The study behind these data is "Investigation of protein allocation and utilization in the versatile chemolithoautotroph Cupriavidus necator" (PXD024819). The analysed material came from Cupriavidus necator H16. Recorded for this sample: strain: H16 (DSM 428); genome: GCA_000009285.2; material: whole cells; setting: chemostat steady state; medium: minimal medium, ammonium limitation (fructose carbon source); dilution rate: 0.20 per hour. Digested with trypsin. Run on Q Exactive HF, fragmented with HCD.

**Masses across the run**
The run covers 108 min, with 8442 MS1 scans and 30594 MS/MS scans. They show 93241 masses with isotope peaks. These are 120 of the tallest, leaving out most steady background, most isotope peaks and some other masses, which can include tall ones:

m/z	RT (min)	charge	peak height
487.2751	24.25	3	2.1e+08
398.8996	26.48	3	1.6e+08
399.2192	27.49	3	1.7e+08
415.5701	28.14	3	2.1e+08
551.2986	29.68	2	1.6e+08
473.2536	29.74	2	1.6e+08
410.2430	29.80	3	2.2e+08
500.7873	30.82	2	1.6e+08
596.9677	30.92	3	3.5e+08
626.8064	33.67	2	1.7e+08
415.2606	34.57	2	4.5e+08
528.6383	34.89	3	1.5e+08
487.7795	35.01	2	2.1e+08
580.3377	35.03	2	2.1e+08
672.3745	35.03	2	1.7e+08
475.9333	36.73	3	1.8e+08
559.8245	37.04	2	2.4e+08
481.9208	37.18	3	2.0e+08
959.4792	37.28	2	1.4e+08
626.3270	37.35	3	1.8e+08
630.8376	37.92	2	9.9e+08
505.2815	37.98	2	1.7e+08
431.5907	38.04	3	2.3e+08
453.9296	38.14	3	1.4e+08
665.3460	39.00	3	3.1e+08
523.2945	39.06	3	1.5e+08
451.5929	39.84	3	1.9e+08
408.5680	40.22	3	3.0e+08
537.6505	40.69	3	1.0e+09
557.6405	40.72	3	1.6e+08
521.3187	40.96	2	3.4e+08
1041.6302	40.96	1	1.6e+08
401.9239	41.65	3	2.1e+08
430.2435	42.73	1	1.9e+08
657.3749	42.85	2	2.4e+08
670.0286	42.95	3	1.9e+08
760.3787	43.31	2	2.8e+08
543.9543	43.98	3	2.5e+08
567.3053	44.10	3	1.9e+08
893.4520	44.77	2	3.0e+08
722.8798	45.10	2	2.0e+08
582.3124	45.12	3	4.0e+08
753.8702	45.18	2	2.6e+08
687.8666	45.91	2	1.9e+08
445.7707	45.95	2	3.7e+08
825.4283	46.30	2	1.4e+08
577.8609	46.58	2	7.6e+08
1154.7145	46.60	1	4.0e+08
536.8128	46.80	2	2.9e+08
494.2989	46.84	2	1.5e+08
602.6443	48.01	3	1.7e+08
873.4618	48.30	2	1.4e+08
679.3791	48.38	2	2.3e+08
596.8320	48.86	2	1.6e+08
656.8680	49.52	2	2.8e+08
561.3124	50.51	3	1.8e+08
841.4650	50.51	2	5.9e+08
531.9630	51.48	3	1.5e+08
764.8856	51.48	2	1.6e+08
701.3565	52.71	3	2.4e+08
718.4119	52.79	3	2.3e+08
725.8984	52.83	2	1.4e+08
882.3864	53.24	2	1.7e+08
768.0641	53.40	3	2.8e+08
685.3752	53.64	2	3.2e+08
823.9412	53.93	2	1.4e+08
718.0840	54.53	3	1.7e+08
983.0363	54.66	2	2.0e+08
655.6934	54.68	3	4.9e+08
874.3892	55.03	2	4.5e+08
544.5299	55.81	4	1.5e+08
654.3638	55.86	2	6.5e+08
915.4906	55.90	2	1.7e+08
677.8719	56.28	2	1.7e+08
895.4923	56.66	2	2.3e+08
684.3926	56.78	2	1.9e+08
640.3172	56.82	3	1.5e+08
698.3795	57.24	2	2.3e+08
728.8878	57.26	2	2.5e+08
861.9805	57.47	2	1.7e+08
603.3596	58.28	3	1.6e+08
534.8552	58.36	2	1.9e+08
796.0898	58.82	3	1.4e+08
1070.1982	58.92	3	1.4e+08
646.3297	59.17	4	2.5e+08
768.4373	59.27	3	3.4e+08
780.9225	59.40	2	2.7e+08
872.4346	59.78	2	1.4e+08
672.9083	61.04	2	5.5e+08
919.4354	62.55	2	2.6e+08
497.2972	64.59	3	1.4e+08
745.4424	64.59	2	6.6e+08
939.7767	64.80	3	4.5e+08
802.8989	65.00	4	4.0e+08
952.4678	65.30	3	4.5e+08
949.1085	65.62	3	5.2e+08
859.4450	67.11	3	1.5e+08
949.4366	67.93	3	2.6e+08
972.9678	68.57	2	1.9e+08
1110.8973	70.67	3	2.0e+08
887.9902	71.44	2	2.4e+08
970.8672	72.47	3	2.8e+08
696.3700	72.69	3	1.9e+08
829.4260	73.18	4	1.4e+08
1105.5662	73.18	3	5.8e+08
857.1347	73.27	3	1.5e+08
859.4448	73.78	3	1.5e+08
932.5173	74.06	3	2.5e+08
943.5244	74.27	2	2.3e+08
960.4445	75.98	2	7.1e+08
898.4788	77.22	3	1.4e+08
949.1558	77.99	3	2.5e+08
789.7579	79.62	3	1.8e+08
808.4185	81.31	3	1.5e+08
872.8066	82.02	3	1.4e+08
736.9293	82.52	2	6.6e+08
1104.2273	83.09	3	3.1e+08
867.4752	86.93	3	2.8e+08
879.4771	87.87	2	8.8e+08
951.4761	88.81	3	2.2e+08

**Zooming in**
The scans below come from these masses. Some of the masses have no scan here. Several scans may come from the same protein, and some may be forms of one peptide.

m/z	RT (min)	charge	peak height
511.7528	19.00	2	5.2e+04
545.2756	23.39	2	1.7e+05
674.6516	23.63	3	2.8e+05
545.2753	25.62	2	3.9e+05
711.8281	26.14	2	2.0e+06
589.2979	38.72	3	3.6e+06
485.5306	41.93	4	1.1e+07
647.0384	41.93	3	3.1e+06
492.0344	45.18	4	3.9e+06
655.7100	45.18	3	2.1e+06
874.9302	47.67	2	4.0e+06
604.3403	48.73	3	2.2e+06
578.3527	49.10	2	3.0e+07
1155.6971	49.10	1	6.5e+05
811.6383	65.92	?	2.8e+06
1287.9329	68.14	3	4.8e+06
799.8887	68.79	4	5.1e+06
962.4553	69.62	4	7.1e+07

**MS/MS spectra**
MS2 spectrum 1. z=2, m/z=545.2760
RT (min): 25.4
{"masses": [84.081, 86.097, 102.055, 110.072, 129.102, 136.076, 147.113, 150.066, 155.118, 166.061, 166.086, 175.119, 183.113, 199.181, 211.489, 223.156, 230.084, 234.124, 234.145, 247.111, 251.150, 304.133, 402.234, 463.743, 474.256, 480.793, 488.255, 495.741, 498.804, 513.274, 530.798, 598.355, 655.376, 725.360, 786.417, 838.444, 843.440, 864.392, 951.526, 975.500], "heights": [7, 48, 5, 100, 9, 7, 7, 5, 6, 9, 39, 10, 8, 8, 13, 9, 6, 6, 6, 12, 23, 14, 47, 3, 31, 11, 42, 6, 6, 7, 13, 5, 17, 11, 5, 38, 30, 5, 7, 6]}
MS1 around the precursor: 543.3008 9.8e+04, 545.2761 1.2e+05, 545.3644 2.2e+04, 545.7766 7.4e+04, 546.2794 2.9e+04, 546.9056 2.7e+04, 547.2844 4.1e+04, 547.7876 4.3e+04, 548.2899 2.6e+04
Likeliest peptide: VM[Oxidation]GMGPVPASK
Confidence: confident, 99%
Assignments: 84.081 imm K-NH3, 129.102 y1-H2O, 147.113 y1, 183.113 b2-CH4SO, 234.145 y2, 247.111 b2, 304.133 b3, 402.234 y4, 463.743 y10-CH4SO++, 495.741 y10++, 513.274 p-CH4SO++, 598.355 y6, 655.376 y7, 786.417 y8, 843.440 y9

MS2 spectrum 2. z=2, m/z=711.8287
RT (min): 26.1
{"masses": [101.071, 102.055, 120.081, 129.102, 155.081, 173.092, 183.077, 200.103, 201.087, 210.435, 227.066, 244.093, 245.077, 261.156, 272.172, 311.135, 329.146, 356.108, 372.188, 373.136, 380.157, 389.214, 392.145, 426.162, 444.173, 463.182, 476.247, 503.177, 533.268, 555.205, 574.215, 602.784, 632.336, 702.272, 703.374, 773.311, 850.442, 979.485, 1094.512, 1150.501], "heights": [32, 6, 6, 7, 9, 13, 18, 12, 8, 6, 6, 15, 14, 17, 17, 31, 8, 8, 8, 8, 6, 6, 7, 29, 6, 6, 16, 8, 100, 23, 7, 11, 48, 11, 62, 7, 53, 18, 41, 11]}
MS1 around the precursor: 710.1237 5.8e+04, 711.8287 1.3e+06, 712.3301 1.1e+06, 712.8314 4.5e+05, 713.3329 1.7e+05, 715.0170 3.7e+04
Likeliest peptide: EAQDEFAVGSQNK
Confidence: confident, 99%
Assignments: 101.071 imm Q, 102.055 a1, 120.081 imm F, 129.102 y1-H2O, 173.092 a2, 183.077 b2-H2O, 200.103 internal-AQ, 201.087 b2, 227.066 internal-DE-H2O, 244.093 internal-QD, 245.077 internal-DE, 261.156 y2, 311.135 b3-H2O, 329.146 b3, 372.188 y3-NH3, 373.136 internal-QDE, 389.214 y3, 392.145 internal-DEF, 426.162 b4-H2O, 444.173 b4, 463.182 internal-DEFA, 476.247 y4, 533.268 y5, 555.205 b5-H2O, 602.784 y11-H2O++, 632.336 y6, 702.272 b6-H2O, 703.374 y7, 773.311 b7-H2O, 850.442 y8, 979.485 y9, 1094.512 y10

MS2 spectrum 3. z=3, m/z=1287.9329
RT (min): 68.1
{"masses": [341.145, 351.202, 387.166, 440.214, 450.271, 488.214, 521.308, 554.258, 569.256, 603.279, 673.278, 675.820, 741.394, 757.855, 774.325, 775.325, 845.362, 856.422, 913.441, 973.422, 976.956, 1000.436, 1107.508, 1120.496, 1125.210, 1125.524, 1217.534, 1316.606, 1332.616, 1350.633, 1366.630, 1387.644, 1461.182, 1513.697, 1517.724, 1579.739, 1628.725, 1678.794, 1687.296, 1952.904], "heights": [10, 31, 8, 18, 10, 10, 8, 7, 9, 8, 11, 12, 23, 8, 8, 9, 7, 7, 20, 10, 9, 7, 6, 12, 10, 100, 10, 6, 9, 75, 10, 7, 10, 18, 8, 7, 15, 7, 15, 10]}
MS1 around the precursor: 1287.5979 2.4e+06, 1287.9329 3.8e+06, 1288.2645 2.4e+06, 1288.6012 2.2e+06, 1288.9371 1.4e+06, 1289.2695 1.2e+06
Likeliest peptide: AEWTPQDLDLM[Oxidation]EINEAFAAQALAVHQQMGWDTSK with an M+1 precursor
Confidence: possible, 50%
Other candidates: AEWTPQDLDLM[Oxidation]EIN[Deamidated]EAFAAQALAVHQQMGWDTSK [unlikely, 5%]; anything else [possible, 45%]
Assignments under the best match: 387.166 b3, 488.214 b4, 1217.534 y10, 1387.644 y12, 1678.794 y30-NH3++, 1687.296 y30++

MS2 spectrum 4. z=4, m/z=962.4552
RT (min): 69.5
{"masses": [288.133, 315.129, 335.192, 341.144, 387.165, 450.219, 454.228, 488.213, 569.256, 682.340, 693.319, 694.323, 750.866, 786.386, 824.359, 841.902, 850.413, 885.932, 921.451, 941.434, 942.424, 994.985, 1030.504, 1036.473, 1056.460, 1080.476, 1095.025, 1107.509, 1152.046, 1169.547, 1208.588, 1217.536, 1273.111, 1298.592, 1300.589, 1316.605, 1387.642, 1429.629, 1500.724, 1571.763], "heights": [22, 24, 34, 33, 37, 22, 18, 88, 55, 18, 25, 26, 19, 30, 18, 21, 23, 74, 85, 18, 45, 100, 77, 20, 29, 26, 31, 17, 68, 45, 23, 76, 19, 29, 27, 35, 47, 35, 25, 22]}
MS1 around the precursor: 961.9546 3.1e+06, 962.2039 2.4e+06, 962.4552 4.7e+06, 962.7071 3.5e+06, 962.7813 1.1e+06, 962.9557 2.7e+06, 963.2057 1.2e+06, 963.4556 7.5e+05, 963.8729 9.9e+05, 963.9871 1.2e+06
Likeliest peptide: AEWTPQDLDLMEINEAFAAQALAVHQQMGWDTSK with an M+2 precursor
Confidence: confident, 99%
Assignments: 288.133 internal-WT, 315.129 internal-NEA, 335.192 y3, 341.144 internal-PQD, 387.165 b3, 450.219 y4, 454.228 internal-PQDL, 488.213 b4, 569.256 internal-PQDLD, 682.340 internal-PQDLDL, 693.319 y6, 694.323 y12++, 750.866 y13++, 786.386 y14++, 824.359 y7, 841.902 y15-NH3++, 850.413 y15++, 885.932 y16++, 921.451 y17++, 941.434 b8, 994.985 y18++, 1030.504 y19++, 1056.460 b9, 1080.476 y9, 1095.025 y20++, 1152.046 y21++, 1169.547 b10, 1208.588 y22++, 1217.536 y10, 1273.111 y23++, 1298.592 y11-H2O, 1300.589 b11, 1316.605 y11, 1387.642 y12, 1429.629 b12, 1500.724 y13, 1571.763 y14

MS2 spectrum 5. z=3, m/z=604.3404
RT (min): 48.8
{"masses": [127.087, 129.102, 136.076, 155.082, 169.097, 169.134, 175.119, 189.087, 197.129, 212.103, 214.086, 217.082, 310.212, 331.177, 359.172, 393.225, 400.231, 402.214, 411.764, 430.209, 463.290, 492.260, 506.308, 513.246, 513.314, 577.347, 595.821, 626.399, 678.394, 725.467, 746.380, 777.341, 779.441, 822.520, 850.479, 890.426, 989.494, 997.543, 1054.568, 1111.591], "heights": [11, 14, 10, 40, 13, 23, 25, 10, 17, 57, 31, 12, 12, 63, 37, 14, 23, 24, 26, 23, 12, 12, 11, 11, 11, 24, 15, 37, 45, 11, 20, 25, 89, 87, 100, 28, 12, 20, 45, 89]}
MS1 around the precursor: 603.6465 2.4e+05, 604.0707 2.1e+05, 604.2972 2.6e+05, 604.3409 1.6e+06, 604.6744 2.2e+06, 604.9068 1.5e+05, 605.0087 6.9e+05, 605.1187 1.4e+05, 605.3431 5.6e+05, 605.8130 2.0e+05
Likeliest peptide: AGKFDEEIVPVLIPQR
Confidence: confident, 99%
Assignments: 175.119 y1, 310.212 internal-IVP, 400.231 y3, 411.764 y7++, 513.314 y4, 626.399 y5, 725.467 y6, 777.341 b7, 822.520 y7, 890.426 b8, 989.494 b9

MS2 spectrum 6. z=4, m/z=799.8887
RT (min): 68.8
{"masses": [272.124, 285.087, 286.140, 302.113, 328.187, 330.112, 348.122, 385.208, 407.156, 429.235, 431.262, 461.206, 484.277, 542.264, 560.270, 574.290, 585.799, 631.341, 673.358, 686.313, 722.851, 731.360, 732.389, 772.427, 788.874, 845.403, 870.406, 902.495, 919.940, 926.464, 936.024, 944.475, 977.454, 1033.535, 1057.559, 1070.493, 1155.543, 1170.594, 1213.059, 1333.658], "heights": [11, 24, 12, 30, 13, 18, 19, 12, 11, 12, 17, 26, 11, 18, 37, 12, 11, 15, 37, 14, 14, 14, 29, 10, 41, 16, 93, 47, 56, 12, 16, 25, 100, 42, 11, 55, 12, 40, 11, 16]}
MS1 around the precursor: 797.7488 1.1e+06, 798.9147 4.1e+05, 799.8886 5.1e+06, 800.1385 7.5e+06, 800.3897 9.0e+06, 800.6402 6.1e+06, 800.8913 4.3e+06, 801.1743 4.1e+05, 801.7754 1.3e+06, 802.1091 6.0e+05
Likeliest peptide: LVDTMIVDGLWDVYN[Deamidated]QYHMGITAENVAK
Confidence: possible, 50%
Other candidates: LVDTMLVDGLWDVYN[Deamidated]QYHMGITAENVAK [possible, 50%]
Assignments under the best match: 272.124 internal-VDG, 286.140 internal-DGL, 302.113 internal-WD, 328.187 b3, 330.112 internal-DTM-H2O, 348.122 internal-DTM, 385.208 internal-IVDG, 407.156 internal-YN[Deamidated]Q, 429.235 b4, 431.262 y4, 461.206 internal-DTMI, 542.264 b5-H2O, 560.270 b5, 585.799 y11++, 631.341 y6, 673.358 b6, 722.851 y13-NH3++, 731.360 y13++, 732.389 y7, 772.427 b7, 788.874 y14++, 870.406 y15++, 902.495 y9, 919.940 y16++, 926.464 b9-H2O, 944.475 b9, 977.454 y17++, 1033.535 y10, 1057.559 b10, 1070.493 y18++, 1155.543 y20++, 1170.594 y11, 1213.059 y21++, 1333.658 y12

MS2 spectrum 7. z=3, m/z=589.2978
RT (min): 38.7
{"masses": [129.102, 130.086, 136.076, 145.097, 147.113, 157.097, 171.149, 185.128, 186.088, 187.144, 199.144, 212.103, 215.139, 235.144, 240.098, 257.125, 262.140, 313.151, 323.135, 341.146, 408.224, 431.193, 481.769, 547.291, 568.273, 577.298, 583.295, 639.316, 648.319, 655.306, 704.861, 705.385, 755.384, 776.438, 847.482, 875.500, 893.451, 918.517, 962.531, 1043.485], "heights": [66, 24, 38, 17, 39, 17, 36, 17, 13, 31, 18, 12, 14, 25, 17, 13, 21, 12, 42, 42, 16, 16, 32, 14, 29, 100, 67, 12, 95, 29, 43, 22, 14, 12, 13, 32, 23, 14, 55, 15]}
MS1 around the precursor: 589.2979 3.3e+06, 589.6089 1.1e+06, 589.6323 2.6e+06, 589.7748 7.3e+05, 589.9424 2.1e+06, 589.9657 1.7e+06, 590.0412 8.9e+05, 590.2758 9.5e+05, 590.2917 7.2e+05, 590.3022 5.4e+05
Likeliest peptide: QGATLDSMSGLKPAFDK
Confidence: confident, 99%
Assignments: 129.102 y1-H2O, 130.086 y1-NH3, 147.113 y1, 186.088 b2, 187.144 internal-TL-CO, 215.139 internal-TL, 240.098 b3-NH3, 257.125 b3, 262.140 y2, 341.146 b4-NH3, 431.193 internal-PAFD, 481.769 y9++, 547.291 y10++, 568.273 b6-H2O, 577.298 y5, 583.295 p-H2O+++, 639.316 y12-H2O++, 648.319 y12++, 655.306 b7-H2O, 704.861 y13++, 755.384 y14++, 875.500 y8, 962.531 y9, 1043.485 b11-H2O

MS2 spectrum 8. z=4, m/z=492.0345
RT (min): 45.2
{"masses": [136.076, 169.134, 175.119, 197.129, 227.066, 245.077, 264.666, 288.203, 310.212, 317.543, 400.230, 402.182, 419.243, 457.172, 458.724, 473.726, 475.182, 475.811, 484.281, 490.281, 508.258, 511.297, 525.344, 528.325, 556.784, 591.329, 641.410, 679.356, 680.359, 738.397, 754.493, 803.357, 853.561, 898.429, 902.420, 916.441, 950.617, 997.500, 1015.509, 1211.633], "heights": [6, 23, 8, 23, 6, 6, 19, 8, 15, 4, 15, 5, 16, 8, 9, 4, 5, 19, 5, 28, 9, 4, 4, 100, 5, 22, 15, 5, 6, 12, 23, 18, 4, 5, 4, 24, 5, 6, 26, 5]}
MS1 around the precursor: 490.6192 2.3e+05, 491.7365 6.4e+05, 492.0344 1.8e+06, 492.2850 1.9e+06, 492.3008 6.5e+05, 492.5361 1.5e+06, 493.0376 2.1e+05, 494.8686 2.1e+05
Likeliest peptide: none found

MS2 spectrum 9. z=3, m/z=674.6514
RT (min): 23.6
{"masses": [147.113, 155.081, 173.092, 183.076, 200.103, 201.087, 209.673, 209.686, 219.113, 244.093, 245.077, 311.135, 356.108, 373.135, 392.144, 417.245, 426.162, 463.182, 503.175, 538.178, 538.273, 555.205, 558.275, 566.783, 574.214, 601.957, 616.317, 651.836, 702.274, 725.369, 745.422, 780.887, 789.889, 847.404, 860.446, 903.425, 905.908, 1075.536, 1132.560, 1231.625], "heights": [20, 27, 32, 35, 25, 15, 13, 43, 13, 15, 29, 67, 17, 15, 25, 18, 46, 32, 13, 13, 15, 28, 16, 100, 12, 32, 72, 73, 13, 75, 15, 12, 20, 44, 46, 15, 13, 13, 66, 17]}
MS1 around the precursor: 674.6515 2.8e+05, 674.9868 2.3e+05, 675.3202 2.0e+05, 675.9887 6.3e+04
Compared with scan 2, this peptide measures about 599.29 Da heavier. Shared peaks include scan 2's b2. Shifted by that mass: scan 2's y2 to 860.446 (y8 here), y4 to 1075.536 (y10 here), y5 to 1132.560 (y11 here), y6 to 1231.625 (y12 here).
Likeliest peptide: EAQDEFAVGSQN[Deamidated]KAEAAQK
Confidence: confident, 98%
Assignments: 147.113 y1, 173.092 a2, 183.076 b2-H2O, 200.103 internal-AQ, 201.087 b2, 219.113 internal-FA, 244.093 internal-QD, 245.077 internal-DE, 311.135 b3-H2O, 373.135 internal-QDE, 392.144 internal-DEF, 417.245 y4, 426.162 b4-H2O, 463.182 internal-DEFA, 538.273 y10++, 555.205 b5-H2O, 558.275 y11-NH3++, 566.783 y11++, 616.317 y12++, 651.836 y13++, 702.274 b6-H2O, 725.369 y14++, 745.422 y7, 780.887 y15-H2O++, 789.889 y15++, 847.404 y16++, 860.446 y8, 1075.536 y10, 1132.560 y11, 1231.625 y12

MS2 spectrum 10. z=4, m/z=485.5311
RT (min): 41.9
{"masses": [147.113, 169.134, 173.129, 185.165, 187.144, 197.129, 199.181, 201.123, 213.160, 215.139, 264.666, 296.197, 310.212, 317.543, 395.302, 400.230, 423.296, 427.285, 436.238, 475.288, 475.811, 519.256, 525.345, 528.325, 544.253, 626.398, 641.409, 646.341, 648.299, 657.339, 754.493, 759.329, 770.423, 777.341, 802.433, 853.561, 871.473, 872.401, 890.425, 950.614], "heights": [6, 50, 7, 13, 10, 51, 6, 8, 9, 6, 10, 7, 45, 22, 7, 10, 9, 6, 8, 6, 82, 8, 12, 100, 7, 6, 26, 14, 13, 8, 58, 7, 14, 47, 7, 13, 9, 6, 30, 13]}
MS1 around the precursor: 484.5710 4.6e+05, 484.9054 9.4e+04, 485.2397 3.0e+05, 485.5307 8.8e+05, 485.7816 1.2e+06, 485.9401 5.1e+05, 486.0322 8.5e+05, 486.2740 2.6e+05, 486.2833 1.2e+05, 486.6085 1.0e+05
Against scan 5, this peptide measures about 128.10 Da heavier. Recurring here: scan 5's b7 and b8. Shifted by that mass: scan 5's y3 to 528.325 (y4 here), y4 to 641.409 (y5 here), y5 to 754.493 (y6 here), y6 to 853.561 (y7 here), y7 to 950.614 (y8 here).
Likeliest peptide: AGKFDEEIVPVLIPQRK
Confidence: confident, 99%
Assignments: 147.113 y1, 169.134 internal-VP-CO, 185.165 internal-IV-CO, 197.129 internal-VP, 213.160 internal-IV, 264.666 y4++, 296.197 internal-VPV, 310.212 internal-IVP, 317.543 y8+++, 423.296 internal-PVLI, 427.285 y7++, 475.811 y8++, 519.256 b5, 525.345 y9++, 528.325 y4, 641.409 y5, 648.299 b6, 754.493 y6, 759.329 b7-H2O, 777.341 b7, 853.561 y7, 890.425 b8, 950.614 y8

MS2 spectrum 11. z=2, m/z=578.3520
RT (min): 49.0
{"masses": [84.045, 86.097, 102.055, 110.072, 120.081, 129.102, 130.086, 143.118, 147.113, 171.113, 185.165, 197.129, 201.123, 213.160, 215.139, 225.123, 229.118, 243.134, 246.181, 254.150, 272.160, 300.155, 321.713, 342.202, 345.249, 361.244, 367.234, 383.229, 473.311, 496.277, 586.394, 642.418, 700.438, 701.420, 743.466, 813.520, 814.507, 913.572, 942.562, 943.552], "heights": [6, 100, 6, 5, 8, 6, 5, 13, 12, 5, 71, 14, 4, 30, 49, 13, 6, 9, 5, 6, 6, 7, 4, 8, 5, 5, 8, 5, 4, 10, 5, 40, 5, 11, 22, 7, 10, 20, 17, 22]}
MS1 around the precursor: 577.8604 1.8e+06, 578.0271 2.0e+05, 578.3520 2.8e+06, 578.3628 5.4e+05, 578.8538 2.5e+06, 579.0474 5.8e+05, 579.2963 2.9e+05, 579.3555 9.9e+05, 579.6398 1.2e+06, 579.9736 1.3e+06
Likeliest peptide: ELGLTPLATIK
Confidence: confident, 99%
Assignments: 84.045 imm E-H2O, 86.097 imm L/I, 102.055 a1, 129.102 y1-H2O, 130.086 y1-NH3, 143.118 internal-LG-CO, 147.113 y1, 171.113 internal-LG, 215.139 a2, 225.123 b2-H2O, 243.134 b2, 272.160 a3, 300.155 b3, 321.713 y6++, 361.244 y3, 383.229 internal-TPLA, 496.277 b5-H2O, 642.418 y6, 743.466 y7, 913.572 y9

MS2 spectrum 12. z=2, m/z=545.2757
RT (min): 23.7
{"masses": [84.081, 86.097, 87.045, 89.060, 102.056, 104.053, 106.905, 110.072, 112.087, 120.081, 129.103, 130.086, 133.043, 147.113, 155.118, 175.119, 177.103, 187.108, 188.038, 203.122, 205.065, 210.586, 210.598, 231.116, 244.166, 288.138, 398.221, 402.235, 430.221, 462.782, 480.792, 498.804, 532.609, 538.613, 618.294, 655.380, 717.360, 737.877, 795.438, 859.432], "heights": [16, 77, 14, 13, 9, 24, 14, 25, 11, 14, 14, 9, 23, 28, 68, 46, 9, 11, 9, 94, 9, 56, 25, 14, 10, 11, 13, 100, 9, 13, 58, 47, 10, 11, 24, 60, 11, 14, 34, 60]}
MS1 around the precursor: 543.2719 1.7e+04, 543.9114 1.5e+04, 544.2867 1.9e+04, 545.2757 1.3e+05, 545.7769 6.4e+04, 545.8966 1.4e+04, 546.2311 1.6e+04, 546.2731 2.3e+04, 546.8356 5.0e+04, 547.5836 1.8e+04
Same precursor as scan 1, but 2 min earlier. A modification may sit on another residue here, which would move the fragments between the two sites. The peaks in common include that scan's y1, y4 and y7.
Likeliest peptide: VMGM[Oxidation]GPVPASK
Confidence: confident, 99%
Assignments: 84.081 imm K-NH3, 104.053 imm M, 129.103 y1-H2O, 130.086 y1-NH3, 147.113 y1, 203.122 a2, 231.116 b2, 288.138 b3, 398.221 y9-CH4SO++, 402.235 y4, 430.221 y9++, 655.380 y7, 795.438 y9-CH4SO, 859.432 y9

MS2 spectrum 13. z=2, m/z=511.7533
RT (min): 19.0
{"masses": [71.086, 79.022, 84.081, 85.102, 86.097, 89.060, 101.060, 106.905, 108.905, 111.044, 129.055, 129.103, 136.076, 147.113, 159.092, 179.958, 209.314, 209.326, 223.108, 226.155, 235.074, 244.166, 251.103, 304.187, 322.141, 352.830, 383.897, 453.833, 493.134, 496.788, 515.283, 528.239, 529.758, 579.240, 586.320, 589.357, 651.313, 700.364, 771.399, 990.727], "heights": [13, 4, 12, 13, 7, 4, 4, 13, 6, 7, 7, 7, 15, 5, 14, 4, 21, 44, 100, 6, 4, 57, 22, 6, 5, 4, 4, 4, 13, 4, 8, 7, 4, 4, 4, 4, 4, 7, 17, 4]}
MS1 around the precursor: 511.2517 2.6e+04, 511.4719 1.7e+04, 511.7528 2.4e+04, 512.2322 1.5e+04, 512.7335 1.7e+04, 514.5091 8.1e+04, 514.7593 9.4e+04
Likeliest peptide: SYANAGVDPK with an M+1 precursor
Confidence: confident, 99%
Assignments: 84.081 imm K-NH3, 129.103 y1-H2O, 136.076 imm Y, 147.113 y1, 223.108 a2, 226.155 y2-H2O, 244.166 y2, 251.103 b2, 322.141 b3, 515.283 y5, 586.320 y6, 700.364 y7, 771.399 y8

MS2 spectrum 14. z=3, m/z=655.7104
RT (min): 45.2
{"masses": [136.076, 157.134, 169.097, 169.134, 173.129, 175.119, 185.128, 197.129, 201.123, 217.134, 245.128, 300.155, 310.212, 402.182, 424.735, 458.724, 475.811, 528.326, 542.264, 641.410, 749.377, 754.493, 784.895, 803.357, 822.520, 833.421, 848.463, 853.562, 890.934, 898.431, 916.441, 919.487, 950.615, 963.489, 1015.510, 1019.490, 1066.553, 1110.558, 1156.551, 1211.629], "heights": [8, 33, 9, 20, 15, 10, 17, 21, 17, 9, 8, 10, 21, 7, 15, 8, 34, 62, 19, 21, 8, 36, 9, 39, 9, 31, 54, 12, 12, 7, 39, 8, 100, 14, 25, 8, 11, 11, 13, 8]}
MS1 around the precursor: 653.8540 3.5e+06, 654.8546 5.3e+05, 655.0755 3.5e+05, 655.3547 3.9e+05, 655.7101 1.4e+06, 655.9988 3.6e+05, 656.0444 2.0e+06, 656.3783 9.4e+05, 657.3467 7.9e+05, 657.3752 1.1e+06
Likeliest peptide: no peptide assigned

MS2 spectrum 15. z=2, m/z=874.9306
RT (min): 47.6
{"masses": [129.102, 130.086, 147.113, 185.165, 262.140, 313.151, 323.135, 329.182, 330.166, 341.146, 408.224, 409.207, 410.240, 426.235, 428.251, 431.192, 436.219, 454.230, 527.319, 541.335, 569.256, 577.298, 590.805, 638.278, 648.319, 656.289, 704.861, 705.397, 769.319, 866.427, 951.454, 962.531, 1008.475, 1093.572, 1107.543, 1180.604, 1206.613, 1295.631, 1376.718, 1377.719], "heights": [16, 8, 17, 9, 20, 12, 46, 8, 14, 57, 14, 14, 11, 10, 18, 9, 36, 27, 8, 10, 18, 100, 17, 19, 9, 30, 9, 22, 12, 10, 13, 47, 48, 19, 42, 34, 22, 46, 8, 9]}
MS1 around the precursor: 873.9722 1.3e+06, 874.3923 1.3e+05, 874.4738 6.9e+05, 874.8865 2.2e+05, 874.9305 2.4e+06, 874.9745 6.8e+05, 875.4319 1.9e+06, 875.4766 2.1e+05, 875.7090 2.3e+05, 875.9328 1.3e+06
Relative to scan 7, the neutral mass is about 17.02 Da lighter. Recurring here: that scan's y1, y2, y5, y9, y12++ and y13++.
Likeliest peptide: [Gln->pyro-Glu]-QGATLDSMSGLKPAFDK
Confidence: confident, 99%
Assignments: 129.102 y1-H2O, 130.086 y1-NH3, 147.113 y1, 262.140 y2, 313.151 a4, 323.135 b4-H2O, 330.166 internal-TLD, 341.146 b4, 409.207 y3, 426.235 a5, 431.192 internal-PAFD, 436.219 b5-H2O, 454.230 b5, 569.256 b6, 577.298 y5, 590.805 y11++, 638.278 b7-H2O, 648.319 y12++, 656.289 b7, 704.861 y13++, 705.397 y6, 769.319 b8-H2O, 962.531 y9, 1093.572 y10, 1180.604 y11, 1295.631 y12
Probable co-eluting peptide: VISAGLVVGGEYGEGALR, 2+, precursor 873.97. Ions: 428.251 b5, 541.335 b6, 951.454 y9, 1008.475 y10, 1107.543 y11, 1206.613 y12, 1376.718 y14

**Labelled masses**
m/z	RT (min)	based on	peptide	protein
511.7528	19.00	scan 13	SYANAGVDPK with an M+1 precursor	phaA
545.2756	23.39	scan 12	VMGM[Oxidation]GPVPASK	phaA
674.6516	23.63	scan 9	EAQDEFAVGSQN[Deamidated]KAEAAQK	phaA
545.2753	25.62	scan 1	VM[Oxidation]GMGPVPASK	phaA
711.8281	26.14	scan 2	EAQDEFAVGSQNK	phaA
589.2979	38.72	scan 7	QGATLDSMSGLKPAFDK	phaA
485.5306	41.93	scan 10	AGKFDEEIVPVLIPQRK	phaA
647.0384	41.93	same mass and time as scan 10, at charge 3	AGKFDEEIVPVLIPQRK	phaA
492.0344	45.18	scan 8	unlabelled	-
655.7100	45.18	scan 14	unlabelled	-
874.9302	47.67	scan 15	[Gln->pyro-Glu]-QGATLDSMSGLKPAFDK	phaA
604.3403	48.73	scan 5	AGKFDEEIVPVLIPQR	phaA
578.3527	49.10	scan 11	ELGLTPLATIK	phaA
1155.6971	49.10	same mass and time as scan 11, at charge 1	ELGLTPLATIK	phaA
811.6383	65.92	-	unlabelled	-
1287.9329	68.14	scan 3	AEWTPQDLDLM[Oxidation]EINEAFAAQALAVHQQMGWDTSK with an M+1 precursor (uncertain)	phaA, if the peptide is right
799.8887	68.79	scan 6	LVDTMIVDGLWDVYN[Deamidated]QYHMGITAENVAK (I or L uncertain)	phaA
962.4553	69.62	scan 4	AEWTPQDLDLMEINEAFAAQALAVHQQMGWDTSK with an M+2 precursor	phaA

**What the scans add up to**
- Scans 1, 2, 4, 5, 6, 7, 9, 10, 11, 12, 13 and 15: 10 peptides of Acetyl-CoA acetyltransferase (phaA, P14611). These scans cover residues 139-166, 173-208, 222-238, 267-298 and 304-337 of its 393 residues. Scan 3 may belong here too.